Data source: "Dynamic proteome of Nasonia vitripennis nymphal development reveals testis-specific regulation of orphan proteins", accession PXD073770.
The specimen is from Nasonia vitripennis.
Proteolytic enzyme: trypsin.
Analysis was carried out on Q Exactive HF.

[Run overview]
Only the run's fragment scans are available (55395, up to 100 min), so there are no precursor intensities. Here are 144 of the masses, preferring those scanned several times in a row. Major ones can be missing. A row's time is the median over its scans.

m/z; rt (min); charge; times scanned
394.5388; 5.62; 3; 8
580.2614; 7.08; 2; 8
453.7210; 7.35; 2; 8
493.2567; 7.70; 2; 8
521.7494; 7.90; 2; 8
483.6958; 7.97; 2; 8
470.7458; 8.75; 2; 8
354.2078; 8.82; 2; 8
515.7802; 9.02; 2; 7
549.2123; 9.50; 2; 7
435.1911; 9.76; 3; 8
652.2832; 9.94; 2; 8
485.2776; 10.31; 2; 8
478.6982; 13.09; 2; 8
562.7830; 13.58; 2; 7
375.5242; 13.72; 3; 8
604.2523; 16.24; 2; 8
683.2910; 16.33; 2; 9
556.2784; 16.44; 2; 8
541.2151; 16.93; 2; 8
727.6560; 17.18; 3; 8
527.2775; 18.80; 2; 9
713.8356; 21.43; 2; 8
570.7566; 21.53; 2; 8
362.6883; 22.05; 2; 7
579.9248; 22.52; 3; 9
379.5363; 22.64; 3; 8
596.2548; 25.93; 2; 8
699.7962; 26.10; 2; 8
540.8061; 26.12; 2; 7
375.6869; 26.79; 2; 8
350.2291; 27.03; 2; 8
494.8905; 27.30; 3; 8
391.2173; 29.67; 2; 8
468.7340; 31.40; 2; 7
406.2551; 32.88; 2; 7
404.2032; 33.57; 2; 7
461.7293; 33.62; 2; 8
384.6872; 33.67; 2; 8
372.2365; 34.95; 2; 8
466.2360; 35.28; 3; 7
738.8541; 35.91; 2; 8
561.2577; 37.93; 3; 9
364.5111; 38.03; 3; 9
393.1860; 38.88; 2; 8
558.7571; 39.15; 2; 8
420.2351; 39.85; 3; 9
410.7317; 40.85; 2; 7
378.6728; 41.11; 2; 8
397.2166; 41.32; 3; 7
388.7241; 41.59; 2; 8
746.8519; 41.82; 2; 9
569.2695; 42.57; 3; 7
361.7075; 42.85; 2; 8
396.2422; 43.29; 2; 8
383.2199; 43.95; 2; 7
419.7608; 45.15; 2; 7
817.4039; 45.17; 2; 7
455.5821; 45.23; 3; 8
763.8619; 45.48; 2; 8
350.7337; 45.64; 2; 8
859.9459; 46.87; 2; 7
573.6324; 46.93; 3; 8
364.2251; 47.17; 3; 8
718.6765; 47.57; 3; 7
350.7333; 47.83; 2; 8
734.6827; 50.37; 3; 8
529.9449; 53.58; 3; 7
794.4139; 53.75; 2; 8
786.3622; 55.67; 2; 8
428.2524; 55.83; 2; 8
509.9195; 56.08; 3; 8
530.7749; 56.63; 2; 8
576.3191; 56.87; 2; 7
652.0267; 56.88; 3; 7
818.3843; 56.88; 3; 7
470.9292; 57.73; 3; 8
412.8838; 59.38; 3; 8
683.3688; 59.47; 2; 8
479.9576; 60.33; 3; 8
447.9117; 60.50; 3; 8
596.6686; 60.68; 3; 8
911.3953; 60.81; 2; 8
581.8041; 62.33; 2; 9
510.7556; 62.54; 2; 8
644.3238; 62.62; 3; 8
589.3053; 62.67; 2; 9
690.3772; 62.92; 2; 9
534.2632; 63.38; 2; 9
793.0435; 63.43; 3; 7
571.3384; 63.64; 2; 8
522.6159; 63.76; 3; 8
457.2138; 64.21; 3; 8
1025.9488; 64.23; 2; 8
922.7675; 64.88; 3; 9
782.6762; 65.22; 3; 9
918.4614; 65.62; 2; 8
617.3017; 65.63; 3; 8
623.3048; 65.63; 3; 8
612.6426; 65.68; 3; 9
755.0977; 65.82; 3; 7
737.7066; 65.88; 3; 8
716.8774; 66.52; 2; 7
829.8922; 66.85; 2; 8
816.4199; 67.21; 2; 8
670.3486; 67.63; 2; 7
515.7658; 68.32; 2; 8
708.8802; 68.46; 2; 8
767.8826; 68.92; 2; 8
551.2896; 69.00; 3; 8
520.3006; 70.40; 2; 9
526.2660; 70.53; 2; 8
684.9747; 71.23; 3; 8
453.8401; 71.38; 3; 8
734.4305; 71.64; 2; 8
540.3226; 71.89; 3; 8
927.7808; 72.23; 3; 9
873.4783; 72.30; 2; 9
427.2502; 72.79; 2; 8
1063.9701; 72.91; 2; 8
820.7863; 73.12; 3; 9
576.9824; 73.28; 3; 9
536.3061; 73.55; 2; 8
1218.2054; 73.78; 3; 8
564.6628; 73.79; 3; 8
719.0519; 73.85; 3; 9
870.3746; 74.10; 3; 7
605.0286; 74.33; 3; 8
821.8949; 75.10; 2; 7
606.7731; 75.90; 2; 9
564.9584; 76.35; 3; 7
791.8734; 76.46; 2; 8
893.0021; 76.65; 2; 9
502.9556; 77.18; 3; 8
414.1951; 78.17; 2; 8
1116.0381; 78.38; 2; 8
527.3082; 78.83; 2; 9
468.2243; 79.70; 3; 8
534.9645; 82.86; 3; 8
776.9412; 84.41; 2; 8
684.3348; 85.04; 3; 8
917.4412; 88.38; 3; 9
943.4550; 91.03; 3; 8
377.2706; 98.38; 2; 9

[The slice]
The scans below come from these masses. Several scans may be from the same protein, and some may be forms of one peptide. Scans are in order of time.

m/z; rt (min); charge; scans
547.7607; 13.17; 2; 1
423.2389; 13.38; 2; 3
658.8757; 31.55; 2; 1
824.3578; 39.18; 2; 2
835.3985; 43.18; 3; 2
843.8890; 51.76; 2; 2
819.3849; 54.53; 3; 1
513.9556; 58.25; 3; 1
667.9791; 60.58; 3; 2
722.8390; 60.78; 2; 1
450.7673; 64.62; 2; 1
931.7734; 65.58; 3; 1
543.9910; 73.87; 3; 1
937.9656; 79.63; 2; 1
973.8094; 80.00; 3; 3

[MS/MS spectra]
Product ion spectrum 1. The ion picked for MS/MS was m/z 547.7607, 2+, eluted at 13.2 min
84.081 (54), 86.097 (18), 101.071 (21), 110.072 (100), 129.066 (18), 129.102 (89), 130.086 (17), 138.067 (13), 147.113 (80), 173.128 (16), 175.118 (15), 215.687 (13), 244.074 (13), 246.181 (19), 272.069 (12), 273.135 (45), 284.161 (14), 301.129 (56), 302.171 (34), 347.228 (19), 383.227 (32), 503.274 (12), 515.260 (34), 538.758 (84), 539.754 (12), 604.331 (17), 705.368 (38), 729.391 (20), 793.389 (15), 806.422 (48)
Peak labels:
147.11  y1
503.27  y4
604.33  y5
705.37  y6
806.42  y7
129.10  y1-H2O
130.09  y1-NH3
272.07  b2-NH3
101.07  a1
538.76  precursor-H2O++
84.08  Imm-K-NH3
86.10  Imm-L/I
Peptide: QC(+57.02)TTTLNEK - 99%
Source protein: Aminopeptidase N (A0A7M7QJD4)

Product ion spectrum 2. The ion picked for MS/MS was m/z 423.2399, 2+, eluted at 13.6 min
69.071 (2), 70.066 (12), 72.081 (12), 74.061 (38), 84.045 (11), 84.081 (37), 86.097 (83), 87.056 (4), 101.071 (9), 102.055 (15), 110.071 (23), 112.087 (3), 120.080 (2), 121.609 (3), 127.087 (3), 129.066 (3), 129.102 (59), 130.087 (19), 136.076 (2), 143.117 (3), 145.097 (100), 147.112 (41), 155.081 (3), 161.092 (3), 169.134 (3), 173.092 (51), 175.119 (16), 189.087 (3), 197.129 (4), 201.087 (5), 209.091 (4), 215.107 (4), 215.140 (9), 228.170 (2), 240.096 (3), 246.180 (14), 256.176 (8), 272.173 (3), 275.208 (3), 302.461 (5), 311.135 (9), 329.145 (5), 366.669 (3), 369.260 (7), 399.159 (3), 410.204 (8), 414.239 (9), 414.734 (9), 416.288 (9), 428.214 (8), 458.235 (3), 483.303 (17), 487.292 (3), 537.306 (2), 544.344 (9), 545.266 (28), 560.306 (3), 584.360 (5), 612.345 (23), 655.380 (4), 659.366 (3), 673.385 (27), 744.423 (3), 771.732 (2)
Peak labels:
147.11  y1
246.18  y2
416.29  y4
544.34  y5
673.39  y6
744.42  y7
173.09  b2
129.10  y1-H2O
130.09  y1-NH3
228.17  y2-H2O
655.38  y6-H2O
155.08  b2-H2O
74.06  a1
145.10  a2
414.24  precursor-H2O++
201.09  AE internal
311.14  AEQ-H2O internal
329.15  AEQ internal
428.21  EQAV internal
72.08  Imm-V
84.05  Imm-E-H2O
84.08  Imm-K-NH3
101.07  Imm-Q
102.06  Imm-E
Peptide: TAEQAVVK - 99%
Source protein: Aminopeptidase N (A0A7M7QJD4)

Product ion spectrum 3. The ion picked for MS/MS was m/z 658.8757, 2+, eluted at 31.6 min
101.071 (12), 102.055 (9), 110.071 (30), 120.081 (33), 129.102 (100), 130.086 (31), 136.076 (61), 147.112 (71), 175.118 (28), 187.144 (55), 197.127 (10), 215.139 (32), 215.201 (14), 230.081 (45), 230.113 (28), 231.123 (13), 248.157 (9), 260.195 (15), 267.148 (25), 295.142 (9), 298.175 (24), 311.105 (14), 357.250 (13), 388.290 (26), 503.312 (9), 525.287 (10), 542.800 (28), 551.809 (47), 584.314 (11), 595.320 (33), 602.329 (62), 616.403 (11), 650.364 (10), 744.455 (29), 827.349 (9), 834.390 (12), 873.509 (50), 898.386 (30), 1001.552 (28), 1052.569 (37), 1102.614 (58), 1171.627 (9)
Peak labels:
147.11  y1
260.20  y2
388.29  y3
503.31  y4
616.40  y5
744.46  y6
873.51  y7
1001.55  y8
1102.61  y9
551.81  y9++
602.33  y10++
215.14  b2
129.10  y1-H2O
130.09  y1-NH3
542.80  y9-H2O++
197.13  b2-H2O
298.18  b3-H2O
187.14  a2
650.36  precursor-NH3++
230.11  TQ internal
101.07  Imm-Q
102.06  Imm-E
Peptide: ITTQEQLDKLK - 99%
Source protein: Aminopeptidase N (A0A7M7QJD4)

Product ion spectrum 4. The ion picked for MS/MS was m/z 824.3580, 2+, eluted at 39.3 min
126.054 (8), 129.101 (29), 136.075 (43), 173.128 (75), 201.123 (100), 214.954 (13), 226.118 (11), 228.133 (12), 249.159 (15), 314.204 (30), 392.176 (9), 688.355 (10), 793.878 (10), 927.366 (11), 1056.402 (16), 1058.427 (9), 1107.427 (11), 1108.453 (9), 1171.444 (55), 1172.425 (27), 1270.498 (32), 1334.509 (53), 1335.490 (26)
Peak labels:
927.37  y8
1056.40  y9
1171.44  y10
1334.51  y11
201.12  b2
314.20  b3
129.10  y1-H2O
1270.50  y11-CH4SO
173.13  a2
392.18  LYD internal
136.08  Imm-Y
Peptide: SLLYDENDM(+15.99)TSSEK - 90%
Source protein: Aminopeptidase N (A0A7M7QJD4)

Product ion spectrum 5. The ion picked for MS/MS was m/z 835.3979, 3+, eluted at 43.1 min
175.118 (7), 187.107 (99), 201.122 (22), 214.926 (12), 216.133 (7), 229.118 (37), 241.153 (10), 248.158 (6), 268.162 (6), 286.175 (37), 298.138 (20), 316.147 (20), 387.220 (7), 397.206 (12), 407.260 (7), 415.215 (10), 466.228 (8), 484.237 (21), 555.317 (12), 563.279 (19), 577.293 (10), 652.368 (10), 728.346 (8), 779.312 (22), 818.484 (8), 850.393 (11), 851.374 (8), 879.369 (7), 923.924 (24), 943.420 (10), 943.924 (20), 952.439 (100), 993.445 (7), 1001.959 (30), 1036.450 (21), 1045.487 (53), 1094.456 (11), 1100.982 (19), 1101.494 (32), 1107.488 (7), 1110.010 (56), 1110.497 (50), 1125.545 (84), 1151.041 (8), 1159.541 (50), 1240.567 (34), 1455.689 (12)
Peak labels:
248.16  y2
555.32  y5
1125.55  y10
563.28  y10++
1240.57  y11
1455.69  y13
728.35  y13++
850.39  y15++
923.92  y16++
952.44  y17++
1001.96  y18++
1045.49  y19++
1110.01  y20++
1159.54  y21++
187.11  b2
286.18  b3
415.22  b4
943.42  y17-H2O++
943.92  y17-NH3++
993.45  y18-NH3++
1100.98  y20-H2O++
1101.49  y20-NH3++
1151.04  y21-NH3++
268.16  b3-H2O
397.21  b4-H2O
484.24  b5-H2O
387.22  a4
201.12  VE-CO internal
216.13  SK internal
229.12  VE internal
298.14  VES-H2O internal
316.15  VES internal
Peptide: SVVESVGFDESKDPTNEEGHLTK - 99%
Source protein: Aminopeptidase N (A0A7M7QJD4)

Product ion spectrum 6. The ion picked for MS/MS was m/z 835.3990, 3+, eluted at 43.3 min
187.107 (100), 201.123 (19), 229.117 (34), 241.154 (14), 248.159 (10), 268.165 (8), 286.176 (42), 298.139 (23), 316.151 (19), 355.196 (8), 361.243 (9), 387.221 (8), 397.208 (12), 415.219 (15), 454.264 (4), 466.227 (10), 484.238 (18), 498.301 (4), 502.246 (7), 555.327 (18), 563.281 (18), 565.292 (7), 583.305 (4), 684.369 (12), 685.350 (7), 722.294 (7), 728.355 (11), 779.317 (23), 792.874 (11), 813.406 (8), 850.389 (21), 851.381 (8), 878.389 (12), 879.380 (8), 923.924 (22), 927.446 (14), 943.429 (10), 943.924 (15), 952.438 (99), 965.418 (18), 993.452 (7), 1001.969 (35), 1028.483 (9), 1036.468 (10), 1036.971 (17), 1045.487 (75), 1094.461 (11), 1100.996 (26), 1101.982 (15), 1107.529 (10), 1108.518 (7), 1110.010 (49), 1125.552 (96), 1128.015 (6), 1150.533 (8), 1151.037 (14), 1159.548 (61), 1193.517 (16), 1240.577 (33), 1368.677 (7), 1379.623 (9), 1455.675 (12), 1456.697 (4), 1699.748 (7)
The same precursor as scan 5 and at about the same time. Recurring here: scan 5's y13++, y15++, y16++, y17++, y18++, y19++, y20++ and y21++.
Peak labels:
248.16  y2
361.24  y3
498.30  y4
555.33  y5
684.37  y6
813.41  y7
927.45  y8
1028.48  y9
1125.55  y10
563.28  y10++
1240.58  y11
1368.68  y12
728.36  y13++
792.87  y14++
1699.75  y15
850.39  y15++
923.92  y16++
952.44  y17++
1001.97  y18++
1045.49  y19++
1110.01  y20++
1159.55  y21++
187.11  b2
286.18  b3
415.22  b4
502.25  b5
1379.62  b13
1107.53  y10-H2O
1108.52  y10-NH3
943.43  y17-H2O++
943.92  y17-NH3++
993.45  y18-NH3++
1036.47  y19-H2O++
1036.97  y19-NH3++
1101.00  y20-H2O++
1150.53  y21-H2O++
1151.04  y21-NH3++
268.17  b3-H2O
397.21  b4-H2O
484.24  b5-H2O
583.31  b6-H2O
387.22  a4
201.12  VE-CO internal
229.12  VE internal
298.14  VES-H2O internal
316.15  VES internal
Peptide: SVVESVGFDESKDPTNEEGHLTK - 99%
Source protein: Aminopeptidase N (A0A7M7QJD4)

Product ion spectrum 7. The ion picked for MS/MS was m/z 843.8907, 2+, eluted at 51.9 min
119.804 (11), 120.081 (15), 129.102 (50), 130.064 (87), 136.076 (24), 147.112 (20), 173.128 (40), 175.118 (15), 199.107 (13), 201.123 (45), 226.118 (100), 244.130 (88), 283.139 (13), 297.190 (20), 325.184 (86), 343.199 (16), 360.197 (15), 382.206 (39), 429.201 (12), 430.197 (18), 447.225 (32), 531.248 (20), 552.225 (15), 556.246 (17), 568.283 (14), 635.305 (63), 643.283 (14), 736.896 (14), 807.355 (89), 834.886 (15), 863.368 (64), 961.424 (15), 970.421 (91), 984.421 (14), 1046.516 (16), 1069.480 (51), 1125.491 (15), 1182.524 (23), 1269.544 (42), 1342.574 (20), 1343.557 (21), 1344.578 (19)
Peak labels: -
Peptide: no reliable match

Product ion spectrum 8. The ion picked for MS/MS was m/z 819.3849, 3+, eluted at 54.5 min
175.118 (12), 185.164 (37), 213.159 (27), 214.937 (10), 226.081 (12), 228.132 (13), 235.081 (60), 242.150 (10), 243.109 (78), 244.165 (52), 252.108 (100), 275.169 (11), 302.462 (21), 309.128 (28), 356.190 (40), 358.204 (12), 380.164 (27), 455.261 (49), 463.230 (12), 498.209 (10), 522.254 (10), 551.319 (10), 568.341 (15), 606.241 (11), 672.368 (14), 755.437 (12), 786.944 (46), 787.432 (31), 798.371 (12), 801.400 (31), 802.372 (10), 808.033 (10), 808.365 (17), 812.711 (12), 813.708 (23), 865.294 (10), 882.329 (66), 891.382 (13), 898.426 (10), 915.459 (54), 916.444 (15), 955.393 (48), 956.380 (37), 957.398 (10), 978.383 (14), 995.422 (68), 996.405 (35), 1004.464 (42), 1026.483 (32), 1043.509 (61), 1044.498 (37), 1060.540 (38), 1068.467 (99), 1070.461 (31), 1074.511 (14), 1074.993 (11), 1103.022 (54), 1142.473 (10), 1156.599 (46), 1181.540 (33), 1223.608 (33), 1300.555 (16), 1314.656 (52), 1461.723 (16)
Peak labels:
244.17  y2
358.20  y3
672.37  y6
801.40  y7
915.46  y8
1043.51  y9
522.25  y9++
1156.60  y10
1314.66  y12
1461.72  y13
1074.51  y20++
1103.02  y21++
252.11  b2
309.13  b3
380.16  b4
882.33  b9
995.42  b10
498.21  b10++
1142.47  b11
1300.56  b13
898.43  y8-NH3
1026.48  y9-NH3
235.08  b2-NH3
865.29  b9-NH3
978.38  b10-NH3
813.71  precursor-NH3+++
242.15  LQ internal
243.11  QN internal
356.19  LQN internal
Peptide: NHGAANSDDLFSALQNEAKDNPK - 99%
Source protein: Aminopeptidase N (A0A7M7QJD4)
Further peaks fit a co-eluting peptide: VINQILTEM(+15.99)DGMGAK (2+, m/z 818.41): b2 213.16, y3 275.17, b4 455.26, y5 463.23, b5 568.34, y10 1068.47

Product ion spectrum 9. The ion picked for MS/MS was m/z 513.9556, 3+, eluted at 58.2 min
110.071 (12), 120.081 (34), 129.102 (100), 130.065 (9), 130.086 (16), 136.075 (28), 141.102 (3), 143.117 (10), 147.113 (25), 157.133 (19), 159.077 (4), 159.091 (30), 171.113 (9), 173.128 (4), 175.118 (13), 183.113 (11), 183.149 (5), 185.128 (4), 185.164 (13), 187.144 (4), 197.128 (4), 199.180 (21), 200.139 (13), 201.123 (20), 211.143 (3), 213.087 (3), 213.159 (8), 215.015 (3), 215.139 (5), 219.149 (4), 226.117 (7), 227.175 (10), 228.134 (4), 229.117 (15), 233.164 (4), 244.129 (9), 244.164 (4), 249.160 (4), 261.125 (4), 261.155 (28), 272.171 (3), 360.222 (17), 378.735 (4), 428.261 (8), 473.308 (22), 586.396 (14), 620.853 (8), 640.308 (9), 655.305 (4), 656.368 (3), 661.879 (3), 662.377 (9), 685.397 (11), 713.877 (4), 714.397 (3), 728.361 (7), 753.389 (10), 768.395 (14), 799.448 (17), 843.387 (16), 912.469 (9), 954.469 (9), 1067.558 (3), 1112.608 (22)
Peak labels:
147.11  y1
261.16  y2
360.22  y3
473.31  y4
586.40  y5
1112.61  y9
620.85  y10++
656.37  y11++
713.88  y12++
229.12  b2
768.40  b7
954.47  b8
1067.56  b9
129.10  y1-H2O
130.09  y1-NH3
244.13  y2-NH3
201.12  a2
640.31  PDQWL internal
753.39  PDQWLI internal
159.09  Imm-W
Peptide: IDAKPDQWLIVNK - 99%
Source protein: Aminopeptidase N (A0A7M7QJD4)

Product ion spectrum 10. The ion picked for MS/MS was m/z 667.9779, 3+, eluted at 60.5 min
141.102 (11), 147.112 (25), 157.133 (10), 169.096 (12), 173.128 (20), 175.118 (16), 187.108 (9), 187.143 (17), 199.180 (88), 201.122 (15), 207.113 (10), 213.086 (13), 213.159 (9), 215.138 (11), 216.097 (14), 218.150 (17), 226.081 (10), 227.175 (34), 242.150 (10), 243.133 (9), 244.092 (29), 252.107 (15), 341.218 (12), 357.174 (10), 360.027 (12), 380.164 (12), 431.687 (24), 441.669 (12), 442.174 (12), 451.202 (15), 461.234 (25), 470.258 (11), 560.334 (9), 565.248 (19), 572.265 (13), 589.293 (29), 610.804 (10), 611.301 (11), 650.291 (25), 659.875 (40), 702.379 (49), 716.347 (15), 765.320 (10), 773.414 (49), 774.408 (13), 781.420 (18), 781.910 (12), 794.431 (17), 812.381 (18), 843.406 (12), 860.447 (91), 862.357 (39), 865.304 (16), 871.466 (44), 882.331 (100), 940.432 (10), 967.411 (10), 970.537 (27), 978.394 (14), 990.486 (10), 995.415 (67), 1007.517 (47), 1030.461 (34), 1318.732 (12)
Compared with scan 8, this peptide measures about 454.22 Da lighter. Shared peaks include that scan's b2, b4, b9 and b10. Moved by the same mass: scan 8's y6 to 218.15 (y2 here), y8 to 461.23 (y4 here), y9 to 589.29 (y5 here), y10 to 702.38 (y6 here), y12 to 860.45 (y8 here).
Peak labels:
147.11  y1
218.15  y2
461.23  y4
589.29  y5
702.38  y6
773.41  y7
860.45  y8
1007.52  y9
252.11  b2
380.16  b4
451.20  b5
565.25  b6
882.33  b9
441.67  b9++
995.42  b10
201.12  y2-NH3
572.27  y5-NH3
990.49  y9-NH3
865.30  b9-NH3
978.39  b10-NH3
216.10  NE-CO internal
226.08  NE-H2O internal
242.15  LQ internal
244.09  NE internal
442.17  b9++ isotope
Peptide: NHGAANSDDLFSALQNEAK - 99%
Source protein: Aminopeptidase N (A0A7M7QJD4)

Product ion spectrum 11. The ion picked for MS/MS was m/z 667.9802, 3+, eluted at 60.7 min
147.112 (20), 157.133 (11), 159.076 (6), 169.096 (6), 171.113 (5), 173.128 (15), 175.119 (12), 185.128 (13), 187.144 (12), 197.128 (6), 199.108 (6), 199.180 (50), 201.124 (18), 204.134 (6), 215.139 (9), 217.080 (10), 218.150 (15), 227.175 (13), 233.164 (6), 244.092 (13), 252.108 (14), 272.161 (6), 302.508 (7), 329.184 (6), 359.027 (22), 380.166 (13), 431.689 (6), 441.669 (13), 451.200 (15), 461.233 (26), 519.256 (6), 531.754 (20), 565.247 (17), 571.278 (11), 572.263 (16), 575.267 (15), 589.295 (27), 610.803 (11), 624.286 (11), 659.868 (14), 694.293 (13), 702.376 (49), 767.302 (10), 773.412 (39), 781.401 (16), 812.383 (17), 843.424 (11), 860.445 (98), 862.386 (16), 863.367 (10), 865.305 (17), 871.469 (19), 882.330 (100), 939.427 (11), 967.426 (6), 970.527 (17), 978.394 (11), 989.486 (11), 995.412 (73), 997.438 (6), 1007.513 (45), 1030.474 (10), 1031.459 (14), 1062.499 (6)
Same precursor as scan 10 and at about the same time. The peaks in common include that scan's y1, y2, y4, y5, y6, y7, y8 and y9.
Peak labels:
147.11  y1
218.15  y2
461.23  y4
589.30  y5
702.38  y6
773.41  y7
860.45  y8
1007.51  y9
252.11  b2
380.17  b4
451.20  b5
565.25  b6
767.30  b8
882.33  b9
441.67  b9++
995.41  b10
201.12  y2-NH3
329.18  y3-H2O
571.28  y5-H2O
572.26  y5-NH3
843.42  y8-NH3
865.31  b9-NH3
978.39  b10-NH3
157.13  AL-CO internal
159.08  SA internal
185.13  AL internal
244.09  NE internal
272.16  SAL internal
Peptide: NHGAANSDDLFSALQNEAK - 99%
Source protein: Aminopeptidase N (A0A7M7QJD4)

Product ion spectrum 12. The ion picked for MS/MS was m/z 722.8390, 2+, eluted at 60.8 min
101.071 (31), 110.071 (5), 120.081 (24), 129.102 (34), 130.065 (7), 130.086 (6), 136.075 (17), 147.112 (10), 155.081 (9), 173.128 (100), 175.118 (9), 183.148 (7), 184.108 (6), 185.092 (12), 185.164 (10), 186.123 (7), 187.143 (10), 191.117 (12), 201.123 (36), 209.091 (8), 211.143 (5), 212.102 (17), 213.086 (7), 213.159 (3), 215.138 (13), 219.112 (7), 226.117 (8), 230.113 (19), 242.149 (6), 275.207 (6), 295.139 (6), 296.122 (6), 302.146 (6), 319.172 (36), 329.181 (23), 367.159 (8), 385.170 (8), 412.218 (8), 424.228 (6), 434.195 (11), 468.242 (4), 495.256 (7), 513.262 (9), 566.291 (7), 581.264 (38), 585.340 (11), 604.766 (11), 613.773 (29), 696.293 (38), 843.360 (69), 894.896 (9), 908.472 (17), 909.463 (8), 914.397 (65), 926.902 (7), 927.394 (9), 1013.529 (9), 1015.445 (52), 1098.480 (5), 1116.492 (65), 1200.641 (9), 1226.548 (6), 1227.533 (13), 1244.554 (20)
Peak labels:
175.12  y1
319.17  y3
434.20  y4
581.26  y5
696.29  y6
843.36  y7
914.40  y8
1015.45  y9
1116.49  y10
1244.55  y11
201.12  b2
329.18  b3
302.15  y3-NH3
1098.48  y10-H2O
1226.55  y11-H2O
1227.53  y11-NH3
613.77  y11-H2O++
412.22  b4-H2O
513.26  b5-H2O
173.13  a2
191.12  AF-CO internal
212.10  QT-H2O internal
219.11  AF internal
230.11  QT internal
242.15  IQ internal
101.07  Imm-Q
120.08  Imm-F
Peptide: SIQTTAFDFDSGR - 99%
Source protein: Aminopeptidase N (A0A7M7QJD4)

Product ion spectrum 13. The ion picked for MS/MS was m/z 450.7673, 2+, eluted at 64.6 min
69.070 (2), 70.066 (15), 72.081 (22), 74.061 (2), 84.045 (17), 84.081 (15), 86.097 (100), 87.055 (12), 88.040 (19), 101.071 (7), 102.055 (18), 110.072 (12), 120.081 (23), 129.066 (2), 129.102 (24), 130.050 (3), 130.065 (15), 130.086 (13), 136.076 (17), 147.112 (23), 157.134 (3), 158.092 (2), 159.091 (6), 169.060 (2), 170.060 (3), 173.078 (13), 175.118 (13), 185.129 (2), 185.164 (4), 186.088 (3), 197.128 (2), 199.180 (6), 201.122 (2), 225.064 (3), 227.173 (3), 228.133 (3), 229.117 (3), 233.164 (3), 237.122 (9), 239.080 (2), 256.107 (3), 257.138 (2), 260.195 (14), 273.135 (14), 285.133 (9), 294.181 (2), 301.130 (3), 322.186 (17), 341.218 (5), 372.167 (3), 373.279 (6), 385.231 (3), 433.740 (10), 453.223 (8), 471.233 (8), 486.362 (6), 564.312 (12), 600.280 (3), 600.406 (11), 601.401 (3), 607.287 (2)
Peak labels:
147.11  y1
260.20  y2
373.28  y3
486.36  y4
600.41  y5
301.13  b2
129.10  y1-H2O
130.09  y1-NH3
385.23  y6-NH3++
87.06  a1
273.14  a2
341.22  NLI internal
84.08  Imm-K-NH3
86.10  Imm-L/I
159.09  Imm-W
Peptide: NWNLIIK - 99%
Source protein: Aminopeptidase N (A0A7M7QJD4)

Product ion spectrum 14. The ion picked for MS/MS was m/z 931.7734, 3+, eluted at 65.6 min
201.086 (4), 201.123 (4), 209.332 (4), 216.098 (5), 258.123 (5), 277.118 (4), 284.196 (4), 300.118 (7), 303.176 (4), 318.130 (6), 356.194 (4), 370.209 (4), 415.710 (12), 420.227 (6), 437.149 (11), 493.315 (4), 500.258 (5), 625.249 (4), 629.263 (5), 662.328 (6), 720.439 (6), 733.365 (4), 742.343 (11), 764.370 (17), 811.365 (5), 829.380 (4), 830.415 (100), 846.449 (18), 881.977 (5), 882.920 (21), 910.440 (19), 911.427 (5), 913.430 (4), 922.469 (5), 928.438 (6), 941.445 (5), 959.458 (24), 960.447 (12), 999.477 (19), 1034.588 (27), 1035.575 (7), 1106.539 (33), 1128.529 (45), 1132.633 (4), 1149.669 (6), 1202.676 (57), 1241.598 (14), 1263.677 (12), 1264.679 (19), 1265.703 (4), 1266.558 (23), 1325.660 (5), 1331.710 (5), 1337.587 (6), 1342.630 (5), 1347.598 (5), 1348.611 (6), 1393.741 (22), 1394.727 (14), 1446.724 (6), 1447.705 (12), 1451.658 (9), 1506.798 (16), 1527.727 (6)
Peak labels: -
Peptide: no peptide assigned

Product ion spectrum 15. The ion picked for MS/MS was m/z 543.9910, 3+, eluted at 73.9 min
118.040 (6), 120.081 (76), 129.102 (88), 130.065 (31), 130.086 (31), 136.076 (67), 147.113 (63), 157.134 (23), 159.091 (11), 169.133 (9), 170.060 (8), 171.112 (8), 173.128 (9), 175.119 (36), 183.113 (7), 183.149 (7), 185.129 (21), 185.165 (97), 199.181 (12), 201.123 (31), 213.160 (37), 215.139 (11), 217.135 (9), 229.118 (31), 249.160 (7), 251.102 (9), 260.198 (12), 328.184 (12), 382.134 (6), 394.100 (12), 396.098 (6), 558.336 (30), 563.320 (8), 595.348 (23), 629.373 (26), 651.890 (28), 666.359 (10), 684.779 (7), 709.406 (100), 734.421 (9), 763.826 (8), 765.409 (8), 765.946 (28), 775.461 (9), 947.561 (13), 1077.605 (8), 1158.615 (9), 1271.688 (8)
Peak labels:
147.11  y1
260.20  y2
947.56  y8
595.35  y10++
651.89  y11++
709.41  y12++
765.95  y13++
213.16  b2
328.18  b3
129.10  y1-H2O
130.09  y1-NH3
185.17  a2
201.12  LD-CO internal
215.14  TL internal
229.12  LD internal
136.08  Imm-Y
Peptide: VLDLLEGRPIYTLK - 99%
Source protein: Uncharacterized protein (A0A7M7Q8B0)

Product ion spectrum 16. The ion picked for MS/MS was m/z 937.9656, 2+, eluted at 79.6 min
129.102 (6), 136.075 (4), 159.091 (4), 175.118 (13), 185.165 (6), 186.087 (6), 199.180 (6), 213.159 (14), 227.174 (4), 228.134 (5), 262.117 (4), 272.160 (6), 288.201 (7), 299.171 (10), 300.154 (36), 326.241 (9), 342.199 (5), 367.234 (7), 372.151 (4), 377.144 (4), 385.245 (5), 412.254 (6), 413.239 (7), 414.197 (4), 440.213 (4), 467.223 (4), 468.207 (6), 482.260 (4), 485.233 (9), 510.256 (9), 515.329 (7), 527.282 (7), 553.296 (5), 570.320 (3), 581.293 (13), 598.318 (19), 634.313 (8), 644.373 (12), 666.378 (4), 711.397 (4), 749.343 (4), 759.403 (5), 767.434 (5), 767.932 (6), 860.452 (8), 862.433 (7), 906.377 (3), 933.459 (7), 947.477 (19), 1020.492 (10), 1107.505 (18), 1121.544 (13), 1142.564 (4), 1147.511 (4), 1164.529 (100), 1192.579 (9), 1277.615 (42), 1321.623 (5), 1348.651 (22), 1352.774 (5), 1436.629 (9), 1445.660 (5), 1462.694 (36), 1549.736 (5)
Peak labels:
175.12  y1
288.20  y2
515.33  y4
644.37  y5
759.40  y6
860.45  y7
947.48  y8
1107.51  y9
1164.53  y10
1277.62  y11
1348.65  y12
1462.69  y13
300.15  b3
413.24  b4
527.28  b5
598.32  b6
711.40  b7
1147.51  y10-NH3
1445.66  y13-NH3
510.26  b5-NH3
581.29  b6-NH3
272.16  a3
385.25  a4
570.32  a6
186.09  NA internal
199.18  LI-CO internal
227.17  LI internal
228.13  IN internal
299.17  INA internal
342.20  DLI internal
412.25  LINA internal
Peptide: ADLINALGC(+57.02)STDENILR - 99%
Source protein: Aminopeptidase N (A0A7M7QJD4)

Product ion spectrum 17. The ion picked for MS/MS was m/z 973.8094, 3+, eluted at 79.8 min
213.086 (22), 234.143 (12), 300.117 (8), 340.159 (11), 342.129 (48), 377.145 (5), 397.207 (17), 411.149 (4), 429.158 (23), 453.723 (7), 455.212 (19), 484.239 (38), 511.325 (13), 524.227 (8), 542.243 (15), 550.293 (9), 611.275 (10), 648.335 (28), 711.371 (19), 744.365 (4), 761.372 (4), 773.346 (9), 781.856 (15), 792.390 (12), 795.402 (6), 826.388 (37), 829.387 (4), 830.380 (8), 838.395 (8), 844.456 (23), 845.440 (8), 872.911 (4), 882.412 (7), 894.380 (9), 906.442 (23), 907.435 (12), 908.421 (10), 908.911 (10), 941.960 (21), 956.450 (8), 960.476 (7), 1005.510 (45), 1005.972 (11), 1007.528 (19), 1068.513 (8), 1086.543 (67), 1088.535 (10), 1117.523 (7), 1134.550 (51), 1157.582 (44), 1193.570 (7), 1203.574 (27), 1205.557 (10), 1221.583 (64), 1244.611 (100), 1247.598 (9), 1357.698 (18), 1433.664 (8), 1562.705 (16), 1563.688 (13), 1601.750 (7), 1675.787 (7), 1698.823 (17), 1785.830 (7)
Peak labels:
234.14  y2
397.21  y3
484.24  y4
711.37  y6
826.39  y7
1086.54  y9
1157.58  y10
1244.61  y11
1357.70  y12
1601.75  y14
1698.82  y15
1785.83  y16
340.16  b3
550.29  b5
792.39  b7
906.44  b8
453.72  b8++
1005.51  b9
1134.55  b10
1221.58  b11
1433.66  b13
1562.71  b14
781.86  b14++
1675.79  b15
838.40  b15++
1117.52  b10-NH3
1203.57  b11-H2O
773.35  b14-NH3++
829.39  b15-H2O++
872.91  b16-H2O++
908.42  b17-H2O++
908.91  b17-NH3++
213.09  PD internal
300.12  SPD internal
342.13  PDE internal
377.15  FDN internal
429.16  ESPD internal
455.21  PDEI internal
542.24  PDEIS internal
Peptide: TTHPINQNVESPDEISAIFDNISYSK - 99%
Source protein: Aminopeptidase N (A0A7M7QJD4)

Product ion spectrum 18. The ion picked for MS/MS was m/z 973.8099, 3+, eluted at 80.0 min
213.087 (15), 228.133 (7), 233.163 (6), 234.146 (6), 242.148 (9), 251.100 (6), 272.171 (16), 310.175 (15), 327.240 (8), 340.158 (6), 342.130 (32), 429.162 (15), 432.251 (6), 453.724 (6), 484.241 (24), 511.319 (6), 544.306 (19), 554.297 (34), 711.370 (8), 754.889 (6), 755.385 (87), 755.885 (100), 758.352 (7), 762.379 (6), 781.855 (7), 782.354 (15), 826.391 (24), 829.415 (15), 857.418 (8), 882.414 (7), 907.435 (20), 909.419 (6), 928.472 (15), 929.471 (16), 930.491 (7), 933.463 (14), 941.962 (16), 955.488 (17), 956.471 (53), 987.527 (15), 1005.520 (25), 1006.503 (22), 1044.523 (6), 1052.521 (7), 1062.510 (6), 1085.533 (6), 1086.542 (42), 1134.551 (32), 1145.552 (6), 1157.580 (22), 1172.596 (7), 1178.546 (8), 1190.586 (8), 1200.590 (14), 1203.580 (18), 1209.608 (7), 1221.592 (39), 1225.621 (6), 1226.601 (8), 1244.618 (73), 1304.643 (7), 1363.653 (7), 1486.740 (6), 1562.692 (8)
The same precursor as scan 17 and at about the same time. The peaks in common include that scan's b14++, y2, y4, y6, y7, y9, y10 and y11.
Peak labels:
234.15  y2
484.24  y4
711.37  y6
826.39  y7
1086.54  y9
1157.58  y10
1244.62  y11
1486.74  y13
340.16  b3
453.72  b8++
1005.52  b9
1134.55  b10
1221.59  b11
1562.69  b14
781.86  b14++
1226.60  y11-H2O
1203.58  b11-H2O
342.13  PDE internal
429.16  ESPD internal
Peptide: TTHPINQNVESPDEISAIFDNISYSK - 99%
Source protein: Aminopeptidase N (A0A7M7QJD4)

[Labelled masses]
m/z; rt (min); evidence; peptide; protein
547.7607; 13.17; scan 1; QC(+57.02)TTTLNEK; Aminopeptidase N (A0A7M7QJD4)
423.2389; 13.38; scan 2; TAEQAVVK; Aminopeptidase N (A0A7M7QJD4)
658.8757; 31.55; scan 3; ITTQEQLDKLK; Aminopeptidase N (A0A7M7QJD4)
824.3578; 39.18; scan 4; SLLYDENDM(+15.99)TSSEK; Aminopeptidase N (A0A7M7QJD4)
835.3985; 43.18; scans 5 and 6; SVVESVGFDESKDPTNEEGHLTK; Aminopeptidase N (A0A7M7QJD4)
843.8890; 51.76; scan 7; unassigned; -
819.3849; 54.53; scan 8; NHGAANSDDLFSALQNEAKDNPK; Aminopeptidase N (A0A7M7QJD4)
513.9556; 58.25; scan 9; IDAKPDQWLIVNK; Aminopeptidase N (A0A7M7QJD4)
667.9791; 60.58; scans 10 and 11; NHGAANSDDLFSALQNEAK; Aminopeptidase N (A0A7M7QJD4)
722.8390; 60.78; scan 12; SIQTTAFDFDSGR; Aminopeptidase N (A0A7M7QJD4)
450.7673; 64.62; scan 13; NWNLIIK; Aminopeptidase N (A0A7M7QJD4)
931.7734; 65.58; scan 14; unassigned; -
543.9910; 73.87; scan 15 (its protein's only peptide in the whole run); VLDLLEGRPIYTLK; Uncharacterized protein (A0A7M7Q8B0) (rests on one peptide)
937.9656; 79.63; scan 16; ADLINALGC(+57.02)STDENILR; Aminopeptidase N (A0A7M7QJD4)
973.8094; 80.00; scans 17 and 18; TTHPINQNVESPDEISAIFDNISYSK; Aminopeptidase N (A0A7M7QJD4)

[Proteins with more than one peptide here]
- Scans 1, 2, 3, 4, 5, 6, 8, 9, 10, 11, 12, 13, 16, 17 and 18: 12 peptides of Aminopeptidase N (A0A7M7QJD4). These scans cover residues 1251-1264, 1316-1362, 1391-1413, 1497-1509, 1523-1529, 1614-1636, 1653-1661, 1712-1728 and 1795-1805 of its 1865 residues.